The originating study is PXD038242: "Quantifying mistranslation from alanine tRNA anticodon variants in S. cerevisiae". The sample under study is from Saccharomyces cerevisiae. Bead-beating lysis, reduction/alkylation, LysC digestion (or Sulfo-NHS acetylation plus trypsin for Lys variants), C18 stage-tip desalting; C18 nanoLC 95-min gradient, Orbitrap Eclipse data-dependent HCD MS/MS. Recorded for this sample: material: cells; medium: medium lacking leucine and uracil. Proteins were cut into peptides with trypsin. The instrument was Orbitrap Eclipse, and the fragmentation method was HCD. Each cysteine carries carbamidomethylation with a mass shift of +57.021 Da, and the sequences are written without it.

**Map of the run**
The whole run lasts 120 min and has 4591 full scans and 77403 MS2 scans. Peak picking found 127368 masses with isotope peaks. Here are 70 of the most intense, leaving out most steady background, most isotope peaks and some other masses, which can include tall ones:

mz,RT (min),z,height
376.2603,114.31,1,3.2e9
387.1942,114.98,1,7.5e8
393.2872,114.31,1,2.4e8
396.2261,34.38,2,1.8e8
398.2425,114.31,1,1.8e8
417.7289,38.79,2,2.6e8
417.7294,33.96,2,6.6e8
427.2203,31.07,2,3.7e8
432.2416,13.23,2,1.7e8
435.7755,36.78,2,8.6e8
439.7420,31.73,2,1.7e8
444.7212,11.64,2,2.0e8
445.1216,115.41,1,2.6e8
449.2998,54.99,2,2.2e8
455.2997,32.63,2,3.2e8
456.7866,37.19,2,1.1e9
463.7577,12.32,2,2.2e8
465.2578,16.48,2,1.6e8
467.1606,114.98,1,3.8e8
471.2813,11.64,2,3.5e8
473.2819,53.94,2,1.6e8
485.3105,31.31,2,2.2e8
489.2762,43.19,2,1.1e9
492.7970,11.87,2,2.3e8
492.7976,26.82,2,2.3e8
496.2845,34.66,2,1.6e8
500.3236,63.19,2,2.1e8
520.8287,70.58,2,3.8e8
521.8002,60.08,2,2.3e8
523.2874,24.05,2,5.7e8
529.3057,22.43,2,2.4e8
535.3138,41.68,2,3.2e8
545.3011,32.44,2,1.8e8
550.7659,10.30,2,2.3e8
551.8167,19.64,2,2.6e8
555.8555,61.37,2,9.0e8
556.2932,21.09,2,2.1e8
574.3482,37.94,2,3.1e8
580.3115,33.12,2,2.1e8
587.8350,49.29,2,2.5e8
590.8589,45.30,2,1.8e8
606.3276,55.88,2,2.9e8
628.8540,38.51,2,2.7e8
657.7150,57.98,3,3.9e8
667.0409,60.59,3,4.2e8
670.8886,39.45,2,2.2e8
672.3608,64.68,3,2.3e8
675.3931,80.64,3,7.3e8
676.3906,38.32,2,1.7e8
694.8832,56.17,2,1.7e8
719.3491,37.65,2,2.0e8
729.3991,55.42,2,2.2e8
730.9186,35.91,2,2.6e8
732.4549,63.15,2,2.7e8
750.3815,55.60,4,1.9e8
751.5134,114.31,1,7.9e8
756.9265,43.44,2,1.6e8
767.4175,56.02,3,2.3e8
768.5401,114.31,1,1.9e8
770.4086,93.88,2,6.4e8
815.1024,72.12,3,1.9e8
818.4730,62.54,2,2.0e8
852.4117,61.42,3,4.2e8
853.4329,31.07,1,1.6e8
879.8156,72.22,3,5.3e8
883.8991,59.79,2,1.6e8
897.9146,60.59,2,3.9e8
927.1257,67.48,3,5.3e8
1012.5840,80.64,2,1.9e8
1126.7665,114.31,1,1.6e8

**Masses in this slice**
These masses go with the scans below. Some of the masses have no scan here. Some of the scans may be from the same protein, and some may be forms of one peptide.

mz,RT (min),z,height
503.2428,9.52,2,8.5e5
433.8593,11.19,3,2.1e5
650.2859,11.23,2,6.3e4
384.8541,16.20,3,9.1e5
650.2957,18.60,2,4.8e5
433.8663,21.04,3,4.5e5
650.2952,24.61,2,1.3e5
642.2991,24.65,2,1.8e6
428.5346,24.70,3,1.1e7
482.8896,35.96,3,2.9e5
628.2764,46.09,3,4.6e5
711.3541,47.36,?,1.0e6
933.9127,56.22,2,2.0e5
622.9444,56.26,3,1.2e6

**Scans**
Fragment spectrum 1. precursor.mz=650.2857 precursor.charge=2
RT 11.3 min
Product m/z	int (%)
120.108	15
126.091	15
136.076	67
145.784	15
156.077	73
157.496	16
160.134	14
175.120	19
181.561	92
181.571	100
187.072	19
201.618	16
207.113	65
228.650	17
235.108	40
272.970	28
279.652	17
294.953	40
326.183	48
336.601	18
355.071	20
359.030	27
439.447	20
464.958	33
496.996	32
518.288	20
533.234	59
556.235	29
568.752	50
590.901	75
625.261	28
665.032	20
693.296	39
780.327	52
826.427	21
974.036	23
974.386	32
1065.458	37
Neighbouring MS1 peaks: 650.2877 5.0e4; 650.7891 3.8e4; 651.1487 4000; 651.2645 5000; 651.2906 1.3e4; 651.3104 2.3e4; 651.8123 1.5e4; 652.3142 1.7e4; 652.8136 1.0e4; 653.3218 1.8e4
Best candidate: YAGEVSHDDK[Acetyl]H 0.99
Source protein: Glyceraldehyde-3-phosphate dehydrogenase 3 (TDH3, P00359) (or a close relative)
Labelled peaks: {"Imm-K(ac)-NH3": 126.091, "Imm-Y": 136.076, "y1": 156.077, "int GE": 187.072, "a2": 207.113, "b2": 235.108, "y2": 326.183, "y9^2": 533.234, "y4": 556.235, "y10^2": 568.752, "y5": 693.296, "y6": 780.327, "b9": 974.386, "y9": 1065.458}

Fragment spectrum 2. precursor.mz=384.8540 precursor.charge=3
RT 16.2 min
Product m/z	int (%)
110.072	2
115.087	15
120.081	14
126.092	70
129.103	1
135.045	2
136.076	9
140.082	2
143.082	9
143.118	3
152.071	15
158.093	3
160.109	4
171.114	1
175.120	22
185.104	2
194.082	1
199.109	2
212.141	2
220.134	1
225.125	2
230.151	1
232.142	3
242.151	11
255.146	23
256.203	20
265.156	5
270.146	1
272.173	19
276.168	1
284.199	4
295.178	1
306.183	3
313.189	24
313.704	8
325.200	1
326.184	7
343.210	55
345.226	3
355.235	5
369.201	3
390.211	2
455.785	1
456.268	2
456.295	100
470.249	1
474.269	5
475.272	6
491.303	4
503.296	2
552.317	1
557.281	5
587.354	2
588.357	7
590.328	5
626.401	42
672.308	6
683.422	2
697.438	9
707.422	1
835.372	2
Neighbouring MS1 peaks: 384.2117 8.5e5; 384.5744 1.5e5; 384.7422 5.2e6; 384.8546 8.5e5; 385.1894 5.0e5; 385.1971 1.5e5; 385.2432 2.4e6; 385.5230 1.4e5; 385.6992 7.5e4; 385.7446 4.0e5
Best candidate: FK[Acetyl]YDSTHGR 0.90
Source protein: Glyceraldehyde-3-phosphate dehydrogenase 3 (TDH3, P00359) (or a close relative)
Labelled peaks: {"Imm-H": 110.072, "Imm-F": 120.081, "Imm-K(ac)-NH3": 126.092, "Imm-Y": 136.076, "Imm-K(ac)": 143.118, "y1-NH3": 158.093, "y1": 175.120, "y3^2": 185.104, "y2": 232.142, "y3": 369.201, "y4": 470.249, "y5": 557.281, "y6": 672.308, "y7": 835.372}

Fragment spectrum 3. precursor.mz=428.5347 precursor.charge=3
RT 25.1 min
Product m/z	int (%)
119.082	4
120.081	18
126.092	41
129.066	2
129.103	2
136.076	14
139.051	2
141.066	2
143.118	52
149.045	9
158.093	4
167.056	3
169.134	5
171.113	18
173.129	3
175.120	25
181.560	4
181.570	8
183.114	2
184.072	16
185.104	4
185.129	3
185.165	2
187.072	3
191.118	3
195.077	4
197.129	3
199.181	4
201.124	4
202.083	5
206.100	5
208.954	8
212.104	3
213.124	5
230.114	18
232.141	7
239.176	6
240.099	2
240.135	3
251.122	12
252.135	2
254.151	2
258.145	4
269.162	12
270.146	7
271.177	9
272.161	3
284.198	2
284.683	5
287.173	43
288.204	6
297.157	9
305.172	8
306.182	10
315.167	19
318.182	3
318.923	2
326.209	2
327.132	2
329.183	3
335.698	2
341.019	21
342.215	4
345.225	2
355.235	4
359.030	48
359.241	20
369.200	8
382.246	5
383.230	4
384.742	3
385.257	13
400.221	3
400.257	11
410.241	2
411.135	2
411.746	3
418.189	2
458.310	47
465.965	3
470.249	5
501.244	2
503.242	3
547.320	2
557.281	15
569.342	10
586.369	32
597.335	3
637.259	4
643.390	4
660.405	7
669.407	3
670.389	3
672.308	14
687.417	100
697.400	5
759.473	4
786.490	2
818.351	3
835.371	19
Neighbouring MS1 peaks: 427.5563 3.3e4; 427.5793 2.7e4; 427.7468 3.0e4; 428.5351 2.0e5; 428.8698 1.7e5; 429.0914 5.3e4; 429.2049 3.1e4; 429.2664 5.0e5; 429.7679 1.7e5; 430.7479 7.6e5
Relative to scan 2, the neutral mass is about 131.04 Da heavier. Recurring here: scan 2's y1, y2, y3, y3^2, y4, y5, y6 and y7.
Best candidate: MFK[Acetyl]YDSTHGR 0.98
Source protein: Glyceraldehyde-3-phosphate dehydrogenase 3 (TDH3, P00359) (or a close relative)
Labelled peaks: {"Imm-F": 120.081, "Imm-K(ac)-NH3": 126.092, "Imm-Y": 136.076, "Imm-K(ac)": 143.118, "y1-NH3": 158.093, "y1": 175.120, "y3^2": 185.104, "y2": 232.141, "a2": 251.122, "y3": 369.200, "y7^2": 418.189, "y4": 470.249, "y8^2": 503.242, "y5": 557.281, "y6": 672.308, "y7-NH3": 818.351, "y7": 835.371}

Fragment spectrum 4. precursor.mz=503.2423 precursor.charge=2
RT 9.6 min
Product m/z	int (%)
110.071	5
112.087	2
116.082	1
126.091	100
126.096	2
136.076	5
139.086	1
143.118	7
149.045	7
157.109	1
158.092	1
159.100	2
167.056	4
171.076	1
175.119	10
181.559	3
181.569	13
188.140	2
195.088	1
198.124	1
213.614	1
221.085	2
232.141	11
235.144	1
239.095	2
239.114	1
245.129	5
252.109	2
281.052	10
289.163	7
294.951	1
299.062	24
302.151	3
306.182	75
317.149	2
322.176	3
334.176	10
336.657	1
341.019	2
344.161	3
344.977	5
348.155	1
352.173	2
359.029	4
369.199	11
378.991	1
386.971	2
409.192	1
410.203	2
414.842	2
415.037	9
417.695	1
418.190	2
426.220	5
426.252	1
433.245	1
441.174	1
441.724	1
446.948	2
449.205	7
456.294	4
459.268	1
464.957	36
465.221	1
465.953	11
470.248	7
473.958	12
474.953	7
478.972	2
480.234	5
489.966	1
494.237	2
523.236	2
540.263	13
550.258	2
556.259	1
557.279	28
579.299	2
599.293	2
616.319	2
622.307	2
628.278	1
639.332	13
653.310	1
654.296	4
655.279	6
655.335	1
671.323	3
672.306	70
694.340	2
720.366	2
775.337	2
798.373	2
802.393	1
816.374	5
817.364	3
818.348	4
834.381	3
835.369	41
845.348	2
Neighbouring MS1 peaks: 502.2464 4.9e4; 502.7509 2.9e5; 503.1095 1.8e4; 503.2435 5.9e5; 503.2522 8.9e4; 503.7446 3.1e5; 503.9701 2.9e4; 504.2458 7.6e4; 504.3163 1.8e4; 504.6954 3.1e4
Relative to scan 2, this peptide measures about 147.07 Da lighter. The peaks in common include that scan's y1, y2, y3, y4, y5, y6 and y7.
Best candidate: K[Acetyl]YDSTHGR 0.99
Source protein: Glyceraldehyde-3-phosphate dehydrogenase 3 (TDH3, P00359) (or a close relative)
Labelled peaks: {"Imm-H": 110.071, "Imm-R-NH3": 112.087, "Imm-K(ac)-NH3": 126.091, "Imm-Y": 136.076, "a1": 143.118, "y1-H2O": 157.109, "y1-NH3": 158.092, "y1": 175.119, "int HG": 195.088, "y2": 232.141, "int TH": 239.114, "a2": 306.182, "b2-NH3": 317.149, "b2": 334.176, "y6^2": 336.657, "y3-NH3": 352.173, "y3": 369.199, "y7^2": 418.190, "int DSTH": 441.174, "b3": 449.205, "y4": 470.248, "p-H2O^2": 494.237, "y5": 557.279, "y6-H2O": 654.296, "y6-NH3": 655.279, "y6": 672.306, "y7-H2O": 817.364, "y7-NH3": 818.348, "y7": 835.369}

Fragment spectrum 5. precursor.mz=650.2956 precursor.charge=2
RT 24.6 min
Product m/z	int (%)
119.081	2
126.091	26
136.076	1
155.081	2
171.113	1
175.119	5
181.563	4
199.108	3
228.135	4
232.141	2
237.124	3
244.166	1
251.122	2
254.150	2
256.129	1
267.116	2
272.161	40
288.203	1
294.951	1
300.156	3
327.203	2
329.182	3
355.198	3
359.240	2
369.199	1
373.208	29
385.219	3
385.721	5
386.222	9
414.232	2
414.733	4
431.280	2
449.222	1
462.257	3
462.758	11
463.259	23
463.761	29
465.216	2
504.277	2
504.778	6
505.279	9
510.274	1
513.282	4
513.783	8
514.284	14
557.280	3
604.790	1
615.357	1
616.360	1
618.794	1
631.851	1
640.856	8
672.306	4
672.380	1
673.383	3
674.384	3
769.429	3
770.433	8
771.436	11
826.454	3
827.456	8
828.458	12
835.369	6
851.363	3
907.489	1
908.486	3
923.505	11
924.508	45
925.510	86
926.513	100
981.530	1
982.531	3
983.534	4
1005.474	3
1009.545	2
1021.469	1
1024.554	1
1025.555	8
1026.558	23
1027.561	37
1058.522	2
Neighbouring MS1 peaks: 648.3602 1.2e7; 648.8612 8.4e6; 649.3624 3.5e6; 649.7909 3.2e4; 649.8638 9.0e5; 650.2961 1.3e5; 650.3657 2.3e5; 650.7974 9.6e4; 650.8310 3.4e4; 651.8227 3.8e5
Relative to scan 3, the neutral mass is about 15.99 Da heavier. Shared peaks include scan 3's y1, y2, y3, y5, y6 and y7.
Best candidate: M[Oxidation]FK[Acetyl]YDSTHGR 0.80
Source protein: Glyceraldehyde-3-phosphate dehydrogenase 3 (TDH3, P00359) (or a close relative), if the peptide is right
Labelled peaks: {"Imm-K(ac)-NH3": 126.091, "Imm-Y": 136.076, "y1": 175.119, "y2": 232.141, "a2": 267.116, "y3": 369.199, "b3": 465.216, "y5": 557.280, "y6": 672.306, "y7": 835.369, "y8": 1005.474}

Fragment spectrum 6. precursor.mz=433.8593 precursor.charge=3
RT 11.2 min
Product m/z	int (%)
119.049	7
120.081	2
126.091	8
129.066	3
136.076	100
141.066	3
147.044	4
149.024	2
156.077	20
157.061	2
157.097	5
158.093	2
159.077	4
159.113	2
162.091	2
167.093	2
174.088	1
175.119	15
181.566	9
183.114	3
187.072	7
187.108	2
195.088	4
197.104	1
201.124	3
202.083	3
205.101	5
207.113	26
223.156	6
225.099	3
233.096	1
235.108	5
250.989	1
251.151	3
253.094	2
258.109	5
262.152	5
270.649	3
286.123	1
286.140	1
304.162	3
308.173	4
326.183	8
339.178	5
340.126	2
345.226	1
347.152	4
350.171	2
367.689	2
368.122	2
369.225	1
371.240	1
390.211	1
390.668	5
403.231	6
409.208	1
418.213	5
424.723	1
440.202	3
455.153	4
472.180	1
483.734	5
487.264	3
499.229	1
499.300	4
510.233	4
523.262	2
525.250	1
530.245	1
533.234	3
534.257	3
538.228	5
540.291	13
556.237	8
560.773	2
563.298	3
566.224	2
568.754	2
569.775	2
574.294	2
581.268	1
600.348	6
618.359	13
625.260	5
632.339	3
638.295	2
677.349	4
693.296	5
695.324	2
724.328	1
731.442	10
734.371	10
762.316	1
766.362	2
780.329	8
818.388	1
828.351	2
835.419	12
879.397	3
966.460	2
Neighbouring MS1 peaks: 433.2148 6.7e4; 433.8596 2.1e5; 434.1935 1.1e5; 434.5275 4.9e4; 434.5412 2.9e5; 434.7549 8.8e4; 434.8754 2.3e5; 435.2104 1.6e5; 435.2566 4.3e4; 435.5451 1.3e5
Same neutral mass as scan 1, in a different charge state and at about the same time. Recurring here: that scan's b2, y1, y2, y4, y5, y6, y9^2 and y10^2.
Best candidate: YAGEVSHDDK[Acetyl]H 0.99
Source protein: Glyceraldehyde-3-phosphate dehydrogenase 3 (TDH3, P00359) (or a close relative)
Labelled peaks: {"Imm-K(ac)-NH3": 126.091, "int AG": 129.066, "Imm-Y": 136.076, "y1": 156.077, "int GE-CO": 159.077, "int VS-CO": 159.113, "int GE": 187.072, "int VS": 187.108, "int SH-CO": 197.104, "a2": 207.113, "int SH": 225.099, "b2": 235.108, "int HD": 253.094, "int AGE": 258.109, "int DK[Acetyl]": 286.140, "y2-H2O": 308.173, "y2": 326.183, "int SHD": 340.126, "y5^2": 347.152, "int HDD": 368.122, "y6^2": 390.668, "y7^2": 440.202, "int SHDD": 455.153, "y9^2": 533.234, "y4-H2O": 538.228, "y4": 556.237, "y10^2": 568.754, "y5": 693.296, "y6-H2O": 762.316, "y6": 780.329, "y7": 879.397}

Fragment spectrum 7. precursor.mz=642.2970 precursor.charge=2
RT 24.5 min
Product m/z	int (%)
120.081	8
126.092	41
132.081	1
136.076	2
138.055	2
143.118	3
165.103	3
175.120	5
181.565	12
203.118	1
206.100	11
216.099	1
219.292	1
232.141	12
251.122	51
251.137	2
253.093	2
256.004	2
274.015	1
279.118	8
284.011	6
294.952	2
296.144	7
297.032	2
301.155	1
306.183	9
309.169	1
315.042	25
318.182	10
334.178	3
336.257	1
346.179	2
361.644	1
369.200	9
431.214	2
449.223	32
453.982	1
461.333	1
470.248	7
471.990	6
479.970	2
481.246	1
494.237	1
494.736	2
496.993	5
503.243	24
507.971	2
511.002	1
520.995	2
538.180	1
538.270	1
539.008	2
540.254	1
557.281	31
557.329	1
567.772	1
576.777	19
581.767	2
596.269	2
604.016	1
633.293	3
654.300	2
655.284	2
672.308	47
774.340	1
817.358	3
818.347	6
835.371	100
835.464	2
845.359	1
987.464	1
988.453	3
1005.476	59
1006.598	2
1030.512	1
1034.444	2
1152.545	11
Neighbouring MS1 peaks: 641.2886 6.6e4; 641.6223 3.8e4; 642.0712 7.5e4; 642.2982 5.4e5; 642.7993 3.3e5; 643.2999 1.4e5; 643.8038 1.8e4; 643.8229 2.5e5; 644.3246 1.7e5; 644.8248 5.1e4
The same neutral mass as scan 3, at another charge. Shared peaks include scan 3's y1, y2, y3, y4, y5, y6, y7 and y8^2.
Best candidate: MFK[Acetyl]YDSTHGR 0.99
Source protein: Glyceraldehyde-3-phosphate dehydrogenase 3 (TDH3, P00359) (or a close relative)
Labelled peaks: {"Imm-F": 120.081, "Imm-K(ac)-NH3": 126.092, "Imm-Y": 136.076, "Imm-K(ac)": 143.118, "y1": 175.120, "y2": 232.141, "a2": 251.122, "b2": 279.118, "int K[Acetyl]Y-CO": 306.183, "int FK[Acetyl]": 318.182, "int K[Acetyl]Y": 334.178, "y3": 369.200, "b3-H2O": 431.214, "b3": 449.223, "y4": 470.248, "int FK[Acetyl]Y": 481.246, "y8-H2O^2": 494.237, "y8^2": 503.243, "y5-NH3": 540.254, "y5": 557.281, "y9-H2O^2": 567.772, "y9^2": 576.777, "int FK[Acetyl]YD": 596.269, "p-H2O^2": 633.293, "y6-H2O": 654.300, "y6-NH3": 655.284, "y6": 672.308, "y7-H2O": 817.358, "y7-NH3": 818.347, "y7": 835.371, "y8-H2O": 987.464, "y8-NH3": 988.453, "y8": 1005.476, "b8-H2O": 1034.444, "y9": 1152.545}

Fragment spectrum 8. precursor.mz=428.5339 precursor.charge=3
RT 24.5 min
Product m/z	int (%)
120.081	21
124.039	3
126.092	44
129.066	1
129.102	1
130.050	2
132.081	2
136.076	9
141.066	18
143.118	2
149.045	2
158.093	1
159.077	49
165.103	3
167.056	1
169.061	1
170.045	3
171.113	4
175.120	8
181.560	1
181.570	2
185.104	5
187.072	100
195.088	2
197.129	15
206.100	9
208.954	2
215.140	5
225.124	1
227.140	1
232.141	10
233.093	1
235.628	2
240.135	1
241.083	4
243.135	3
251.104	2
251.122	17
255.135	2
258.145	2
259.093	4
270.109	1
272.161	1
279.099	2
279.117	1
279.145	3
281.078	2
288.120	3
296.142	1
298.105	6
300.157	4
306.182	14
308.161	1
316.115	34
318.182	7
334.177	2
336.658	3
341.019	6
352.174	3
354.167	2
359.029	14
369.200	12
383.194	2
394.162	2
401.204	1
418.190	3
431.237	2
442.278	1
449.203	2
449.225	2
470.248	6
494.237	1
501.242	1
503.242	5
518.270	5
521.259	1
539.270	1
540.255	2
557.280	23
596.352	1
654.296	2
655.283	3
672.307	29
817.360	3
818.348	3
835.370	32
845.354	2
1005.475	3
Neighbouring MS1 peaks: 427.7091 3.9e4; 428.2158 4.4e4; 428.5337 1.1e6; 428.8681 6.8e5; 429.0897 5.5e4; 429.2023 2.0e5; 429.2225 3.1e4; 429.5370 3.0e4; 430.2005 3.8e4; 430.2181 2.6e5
The same neutral mass as scan 7, at another charge and at about the same time. Shared peaks include that scan's y2, y3, y4, y5, y6, y7, y8 and y8^2.
Best candidate: MFK[Acetyl]YDSTHGR 0.99
Source protein: Glyceraldehyde-3-phosphate dehydrogenase 3 (TDH3, P00359) (or a close relative)
Labelled peaks: {"Imm-F": 120.081, "Imm-K(ac)-NH3": 126.092, "Imm-Y": 136.076, "Imm-K(ac)": 143.118, "y1-NH3": 158.093, "y1": 175.120, "y3^2": 185.104, "y2": 232.141, "y4^2": 235.628, "a2": 251.122, "b2": 279.117, "y5^2": 279.145, "y6^2": 336.658, "y3-NH3": 352.174, "y3": 369.200, "y7^2": 418.190, "int K[Acetyl]YD": 449.203, "b3": 449.225, "y4": 470.248, "y8-H2O^2": 494.237, "y8^2": 503.242, "y5-H2O": 539.270, "y5-NH3": 540.255, "y5": 557.280, "y6-H2O": 654.296, "y6-NH3": 655.283, "y6": 672.307, "y7-H2O": 817.360, "y7-NH3": 818.348, "y7": 835.370, "y8": 1005.475}

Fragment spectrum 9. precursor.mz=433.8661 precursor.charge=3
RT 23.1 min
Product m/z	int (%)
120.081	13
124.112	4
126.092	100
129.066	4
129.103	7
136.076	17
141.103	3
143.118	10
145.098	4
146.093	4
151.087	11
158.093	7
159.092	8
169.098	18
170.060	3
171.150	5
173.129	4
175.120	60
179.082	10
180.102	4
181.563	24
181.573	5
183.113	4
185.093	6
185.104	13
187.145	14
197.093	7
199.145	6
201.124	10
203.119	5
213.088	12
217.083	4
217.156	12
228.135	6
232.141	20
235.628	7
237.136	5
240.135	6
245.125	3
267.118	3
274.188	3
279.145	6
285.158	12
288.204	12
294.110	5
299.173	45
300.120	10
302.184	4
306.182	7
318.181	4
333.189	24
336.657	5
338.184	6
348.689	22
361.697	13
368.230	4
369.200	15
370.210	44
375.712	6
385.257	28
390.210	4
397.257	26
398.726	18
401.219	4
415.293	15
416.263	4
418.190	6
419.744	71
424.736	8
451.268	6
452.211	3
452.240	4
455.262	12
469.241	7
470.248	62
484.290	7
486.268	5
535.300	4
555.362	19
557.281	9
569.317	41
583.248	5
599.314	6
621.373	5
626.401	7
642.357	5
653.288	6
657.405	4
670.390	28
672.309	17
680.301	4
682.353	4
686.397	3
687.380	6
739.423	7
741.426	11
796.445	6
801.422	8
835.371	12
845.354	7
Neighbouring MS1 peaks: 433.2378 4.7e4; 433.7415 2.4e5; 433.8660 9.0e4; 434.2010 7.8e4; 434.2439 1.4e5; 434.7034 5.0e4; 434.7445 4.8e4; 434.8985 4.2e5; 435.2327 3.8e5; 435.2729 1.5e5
Relative to scan 3, this peptide measures about 15.99 Da heavier. The peaks in common include scan 3's y2, y3, y3^2, y4, y5, y6, y7 and y7^2.
Best candidate: M[Oxidation]FK[Acetyl]YDSTHGR 0.99
Source protein: Glyceraldehyde-3-phosphate dehydrogenase 3 (TDH3, P00359) (or a close relative)
Labelled peaks: {"Imm-F": 120.081, "Imm-K(ac)-NH3": 126.092, "Imm-Y": 136.076, "Imm-K(ac)": 143.118, "y1-NH3": 158.093, "y1": 175.120, "y3^2": 185.104, "y2": 232.141, "y4^2": 235.628, "a2": 267.118, "y5^2": 279.145, "y6^2": 336.657, "y3": 369.200, "b3-CH4SO": 401.219, "y7^2": 418.190, "y4-H2O": 452.240, "y4": 470.248, "y5": 557.281, "y6": 672.309, "y7": 835.371}

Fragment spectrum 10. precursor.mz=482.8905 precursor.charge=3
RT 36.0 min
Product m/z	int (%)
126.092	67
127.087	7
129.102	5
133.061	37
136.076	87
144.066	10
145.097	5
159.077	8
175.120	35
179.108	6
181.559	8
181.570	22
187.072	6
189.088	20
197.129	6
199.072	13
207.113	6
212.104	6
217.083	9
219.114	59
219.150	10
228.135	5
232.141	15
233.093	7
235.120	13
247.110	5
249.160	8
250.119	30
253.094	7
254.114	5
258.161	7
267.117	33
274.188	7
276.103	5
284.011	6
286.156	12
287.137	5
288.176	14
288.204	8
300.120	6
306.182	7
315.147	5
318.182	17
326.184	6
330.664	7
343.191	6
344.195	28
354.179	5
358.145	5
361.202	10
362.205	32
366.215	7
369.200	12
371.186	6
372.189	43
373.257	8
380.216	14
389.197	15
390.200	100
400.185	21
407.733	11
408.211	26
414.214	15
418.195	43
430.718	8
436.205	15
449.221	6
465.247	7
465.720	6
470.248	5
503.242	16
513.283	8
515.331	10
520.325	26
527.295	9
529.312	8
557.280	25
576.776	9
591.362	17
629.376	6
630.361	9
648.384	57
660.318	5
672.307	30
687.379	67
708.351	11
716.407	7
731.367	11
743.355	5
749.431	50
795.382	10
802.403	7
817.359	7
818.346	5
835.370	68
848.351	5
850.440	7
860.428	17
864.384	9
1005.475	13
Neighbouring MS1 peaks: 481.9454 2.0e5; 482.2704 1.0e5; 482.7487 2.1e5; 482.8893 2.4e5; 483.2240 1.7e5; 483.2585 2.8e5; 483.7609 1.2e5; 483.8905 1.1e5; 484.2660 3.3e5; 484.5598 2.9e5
Compared with scan 3, this peptide measures about 163.07 Da heavier. Recurring here: scan 3's y1, y2, y3, y4, y5, y6, y7 and y8^2.
Best candidate: YMFK[Acetyl]YDSTHGR 0.99
Source protein: Glyceraldehyde-3-phosphate dehydrogenase 3 (TDH3, P00359) (or a close relative)
Labelled peaks: {"Imm-K(ac)-NH3": 126.092, "Imm-Y": 136.076, "y1": 175.120, "y2": 232.141, "a2": 267.117, "y3": 369.200, "int MFK[Acetyl]": 449.221, "y4": 470.248, "y8^2": 503.242, "y5": 557.280, "y9^2": 576.776, "y6": 672.307, "y7-H2O": 817.359, "y7-NH3": 818.346, "y7": 835.370, "y8": 1005.475}

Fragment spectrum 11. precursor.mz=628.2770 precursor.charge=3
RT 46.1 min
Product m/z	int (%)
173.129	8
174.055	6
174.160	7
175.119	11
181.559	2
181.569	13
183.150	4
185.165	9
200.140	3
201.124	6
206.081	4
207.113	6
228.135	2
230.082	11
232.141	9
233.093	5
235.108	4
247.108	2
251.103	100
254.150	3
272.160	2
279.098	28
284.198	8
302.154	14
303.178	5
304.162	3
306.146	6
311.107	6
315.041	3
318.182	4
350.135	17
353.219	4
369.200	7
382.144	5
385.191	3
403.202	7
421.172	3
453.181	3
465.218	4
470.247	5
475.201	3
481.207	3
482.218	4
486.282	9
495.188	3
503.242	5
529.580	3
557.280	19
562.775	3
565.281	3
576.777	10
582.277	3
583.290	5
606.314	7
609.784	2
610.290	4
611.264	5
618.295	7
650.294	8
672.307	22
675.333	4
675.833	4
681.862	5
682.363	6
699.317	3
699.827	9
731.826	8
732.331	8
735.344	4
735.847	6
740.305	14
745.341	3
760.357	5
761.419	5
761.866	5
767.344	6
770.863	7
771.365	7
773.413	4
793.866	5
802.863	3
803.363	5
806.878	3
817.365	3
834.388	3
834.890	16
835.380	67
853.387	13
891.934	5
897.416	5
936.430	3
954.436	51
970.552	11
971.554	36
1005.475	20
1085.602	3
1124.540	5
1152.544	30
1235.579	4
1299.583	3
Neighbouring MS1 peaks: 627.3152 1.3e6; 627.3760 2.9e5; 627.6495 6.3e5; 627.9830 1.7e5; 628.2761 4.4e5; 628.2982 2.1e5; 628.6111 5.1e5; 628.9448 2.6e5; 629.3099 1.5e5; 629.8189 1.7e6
Compared with scan 9, the neutral mass is about 583.23 Da heavier. Shared peaks include that scan's y1, y2, y3, y4, y5 and y6.
Best candidate: DYAAYM[Oxidation]FK[Acetyl]YDSTHGR 0.99
Source protein: Glyceraldehyde-3-phosphate dehydrogenase 3 (TDH3, P00359)
Labelled peaks: {"y1": 175.119, "int YA-CO": 207.113, "y2": 232.141, "int YA": 235.108, "a2": 251.103, "b2": 279.098, "int YAA": 306.146, "int YM[Oxidation]": 311.107, "int FK[Acetyl]": 318.182, "b3": 350.135, "y3": 369.200, "int AYM[Oxidation]": 382.144, "b4": 421.172, "int AAYM[Oxidation]": 453.181, "int M[Oxidation]FK[Acetyl]": 465.218, "y4": 470.247, "y8^2": 503.242, "y5": 557.280, "y9^2": 576.777, "y10-CH4SO^2": 618.295, "y10^2": 650.294, "y6": 672.307, "y11-CH4SO^2": 699.827, "y11^2": 731.826, "y11^2 13C": 732.331, "y12-CH4SO^2": 735.344, "y12-CH4SO^2 13C": 735.847, "y12^2": 767.344, "y13-CH4SO^2": 770.863, "y13-CH4SO^2 13C": 771.365, "y13-H2O^2": 793.866, "y13^2": 802.863, "y13^2 13C": 803.363, "y7-H2O": 817.365, "y8": 1005.475, "y9": 1152.544, "y10-CH4SO": 1235.579, "y10": 1299.583}

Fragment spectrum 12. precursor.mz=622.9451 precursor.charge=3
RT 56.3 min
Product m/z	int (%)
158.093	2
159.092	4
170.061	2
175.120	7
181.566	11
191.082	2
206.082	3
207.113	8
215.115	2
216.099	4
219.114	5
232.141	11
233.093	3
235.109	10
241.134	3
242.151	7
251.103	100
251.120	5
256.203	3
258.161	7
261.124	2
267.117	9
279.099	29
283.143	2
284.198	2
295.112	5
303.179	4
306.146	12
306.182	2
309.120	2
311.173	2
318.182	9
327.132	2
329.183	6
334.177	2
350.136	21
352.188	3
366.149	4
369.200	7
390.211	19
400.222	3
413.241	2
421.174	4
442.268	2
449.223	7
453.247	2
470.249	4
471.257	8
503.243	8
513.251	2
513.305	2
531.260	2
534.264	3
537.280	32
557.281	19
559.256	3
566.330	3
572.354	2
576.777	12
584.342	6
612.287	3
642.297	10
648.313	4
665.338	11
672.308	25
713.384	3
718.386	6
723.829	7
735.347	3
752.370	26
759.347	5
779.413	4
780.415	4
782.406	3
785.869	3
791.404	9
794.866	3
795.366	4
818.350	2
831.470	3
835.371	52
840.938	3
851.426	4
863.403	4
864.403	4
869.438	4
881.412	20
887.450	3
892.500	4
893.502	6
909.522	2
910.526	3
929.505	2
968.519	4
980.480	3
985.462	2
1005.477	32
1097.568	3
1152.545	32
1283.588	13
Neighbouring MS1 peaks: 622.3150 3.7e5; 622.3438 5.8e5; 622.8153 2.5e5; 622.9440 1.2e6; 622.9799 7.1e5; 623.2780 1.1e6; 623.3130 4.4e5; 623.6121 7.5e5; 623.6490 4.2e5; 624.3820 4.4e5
Against scan 11, this peptide measures about 16.00 Da lighter. The peaks in common include scan 11's y3, y4, y5, y6, y8, y8^2, y9 and y9^2. Shifted by that mass, divided by the ion's charge: scan 11's y10 to 1283.588, y10^2 to 642.297, y11^2 to 723.829, y12^2 to 759.347, y13^2 to 794.866.
Best candidate: DYAAYMFK[Acetyl]YDSTHGR 0.99
Source protein: Glyceraldehyde-3-phosphate dehydrogenase 3 (TDH3, P00359)
Labelled peaks: {"y1-NH3": 158.093, "y1": 175.120, "int YA-CO": 207.113, "y2-NH3": 215.115, "y2": 232.141, "int YA": 235.109, "a2": 251.103, "int YM-CO": 267.117, "b2": 279.099, "int YM": 295.112, "int YAA": 306.146, "int K[Acetyl]Y-CO": 306.182, "int FK[Acetyl]": 318.182, "int K[Acetyl]Y": 334.177, "b3": 350.136, "int AYM": 366.149, "y3": 369.200, "b4": 421.174, "int MFK[Acetyl]": 449.223, "y4": 470.249, "y8^2": 503.243, "y5": 557.281, "y9^2": 576.777, "int YMFK[Acetyl]": 612.287, "y10^2": 642.297, "y6": 672.308, "y11^2": 723.829, "y12^2": 759.347, "y13-H2O^2": 785.869, "y13^2": 794.866, "y13^2 13C": 795.366, "b13^2": 818.350, "y7": 835.371, "y8": 1005.477, "y9": 1152.545, "y10": 1283.588}

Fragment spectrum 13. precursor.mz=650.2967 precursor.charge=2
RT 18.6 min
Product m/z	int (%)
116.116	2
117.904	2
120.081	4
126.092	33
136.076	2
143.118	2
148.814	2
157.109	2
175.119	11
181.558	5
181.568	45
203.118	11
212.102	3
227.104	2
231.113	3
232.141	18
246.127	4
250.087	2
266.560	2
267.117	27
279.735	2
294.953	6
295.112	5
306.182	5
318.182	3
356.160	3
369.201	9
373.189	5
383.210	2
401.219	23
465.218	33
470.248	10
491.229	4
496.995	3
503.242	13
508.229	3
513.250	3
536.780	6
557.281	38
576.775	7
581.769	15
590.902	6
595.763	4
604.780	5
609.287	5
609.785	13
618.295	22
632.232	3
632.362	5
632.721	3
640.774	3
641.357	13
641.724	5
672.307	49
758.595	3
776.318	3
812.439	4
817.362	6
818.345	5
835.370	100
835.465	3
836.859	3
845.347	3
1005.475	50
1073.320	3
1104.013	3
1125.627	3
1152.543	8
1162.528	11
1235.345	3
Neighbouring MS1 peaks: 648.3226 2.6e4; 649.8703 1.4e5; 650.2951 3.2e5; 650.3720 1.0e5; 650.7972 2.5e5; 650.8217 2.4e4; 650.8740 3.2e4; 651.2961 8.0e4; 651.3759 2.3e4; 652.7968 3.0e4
Same neutral mass as scan 9, in a different charge state, but 4 min earlier. Shared peaks include that scan's y1, y2, y3, y4, y5, y6 and y7.
Best candidate: M[Oxidation]FK[Acetyl]YDSTHGR 0.99
Source protein: Glyceraldehyde-3-phosphate dehydrogenase 3 (TDH3, P00359) (or a close relative)
Labelled peaks: {"Imm-F": 120.081, "Imm-K(ac)-NH3": 126.092, "Imm-Y": 136.076, "Imm-K(ac)": 143.118, "y1-H2O": 157.109, "y1": 175.119, "b2-CH4SO": 231.113, "y2": 232.141, "a2": 267.117, "b2": 295.112, "int FK[Acetyl]": 318.182, "y3": 369.201, "b3-CH4SO": 401.219, "b3": 465.218, "y4": 470.248, "y8^2": 503.242, "y5": 557.281, "y9^2": 576.775, "p-CH4SO^2": 618.295, "y6": 672.307, "y7-H2O": 817.362, "y7-NH3": 818.345, "y7": 835.370, "y8": 1005.475, "y9": 1152.543}

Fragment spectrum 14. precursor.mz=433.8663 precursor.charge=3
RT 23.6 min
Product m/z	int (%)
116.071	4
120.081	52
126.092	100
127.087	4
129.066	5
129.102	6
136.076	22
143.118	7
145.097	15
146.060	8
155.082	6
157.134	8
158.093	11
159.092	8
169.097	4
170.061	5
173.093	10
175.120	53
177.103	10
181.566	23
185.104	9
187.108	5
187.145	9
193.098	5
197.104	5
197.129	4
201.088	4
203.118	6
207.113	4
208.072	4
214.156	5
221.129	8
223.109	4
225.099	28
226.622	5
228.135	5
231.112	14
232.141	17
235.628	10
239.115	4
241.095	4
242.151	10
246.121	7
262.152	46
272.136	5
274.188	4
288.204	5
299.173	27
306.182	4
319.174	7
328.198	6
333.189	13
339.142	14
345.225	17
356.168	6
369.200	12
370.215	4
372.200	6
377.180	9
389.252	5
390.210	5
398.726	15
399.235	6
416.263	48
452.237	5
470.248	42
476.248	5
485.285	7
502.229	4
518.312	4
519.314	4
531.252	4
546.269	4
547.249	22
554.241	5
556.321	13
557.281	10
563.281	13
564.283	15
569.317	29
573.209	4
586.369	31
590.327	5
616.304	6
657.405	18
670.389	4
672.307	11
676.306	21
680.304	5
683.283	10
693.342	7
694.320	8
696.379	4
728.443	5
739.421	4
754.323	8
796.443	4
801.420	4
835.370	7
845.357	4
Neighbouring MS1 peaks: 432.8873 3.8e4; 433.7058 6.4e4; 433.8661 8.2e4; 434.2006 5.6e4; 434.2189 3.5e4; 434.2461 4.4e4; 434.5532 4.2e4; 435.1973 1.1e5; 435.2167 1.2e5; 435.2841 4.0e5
Same precursor as scan 9. The peaks in common include that scan's y2, y3, y3^2, y4, y4^2, y5, y6 and y7.
Best candidate: M[Oxidation]FK[Acetyl]YDSTHGR 0.98
Source protein: Glyceraldehyde-3-phosphate dehydrogenase 3 (TDH3, P00359) (or a close relative)
Labelled peaks: {"Imm-F": 120.081, "Imm-K(ac)-NH3": 126.092, "Imm-Y": 136.076, "Imm-K(ac)": 143.118, "y1-NH3": 158.093, "y1": 175.120, "y3^2": 185.104, "y4-H2O^2": 226.622, "b2-CH4SO": 231.112, "y2": 232.141, "y4^2": 235.628, "y3": 369.200, "y4-H2O": 452.237, "y4": 470.248, "y5": 557.281, "b4-CH4SO": 564.283, "y6": 672.307, "y7": 835.370}

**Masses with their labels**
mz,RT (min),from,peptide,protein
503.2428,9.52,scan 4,K[Acetyl]YDSTHGR,TDH3 (or a close relative)
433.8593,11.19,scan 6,YAGEVSHDDK[Acetyl]H,TDH3 (or a close relative)
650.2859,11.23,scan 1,YAGEVSHDDK[Acetyl]H,TDH3 (or a close relative)
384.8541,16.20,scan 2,FK[Acetyl]YDSTHGR,TDH3 (or a close relative)
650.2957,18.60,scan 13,M[Oxidation]FK[Acetyl]YDSTHGR,TDH3 (or a close relative)
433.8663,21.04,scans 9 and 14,M[Oxidation]FK[Acetyl]YDSTHGR,TDH3 (or a close relative)
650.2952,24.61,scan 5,M[Oxidation]FK[Acetyl]YDSTHGR (uncertain),"TDH3 (or a close relative), if the peptide is right"
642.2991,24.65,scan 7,MFK[Acetyl]YDSTHGR,TDH3 (or a close relative)
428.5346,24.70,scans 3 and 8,MFK[Acetyl]YDSTHGR,TDH3 (or a close relative)
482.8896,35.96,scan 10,YMFK[Acetyl]YDSTHGR,TDH3 (or a close relative)
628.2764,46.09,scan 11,DYAAYM[Oxidation]FK[Acetyl]YDSTHGR,TDH3
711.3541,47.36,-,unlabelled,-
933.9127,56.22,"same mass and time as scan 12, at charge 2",DYAAYMFK[Acetyl]YDSTHGR,TDH3
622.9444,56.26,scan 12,DYAAYMFK[Acetyl]YDSTHGR,TDH3

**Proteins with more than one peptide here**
- Scans 1, 2, 3, 4, 6, 7, 8, 9, 10, 11, 12, 13 and 14: 6 peptides of Glyceraldehyde-3-phosphate dehydrogenase 3 (TDH3, P00359). These scans cover residues 39-64 of its 332 residues. 5 of the peptides could also come from a close relative. Scan 5 may belong here too.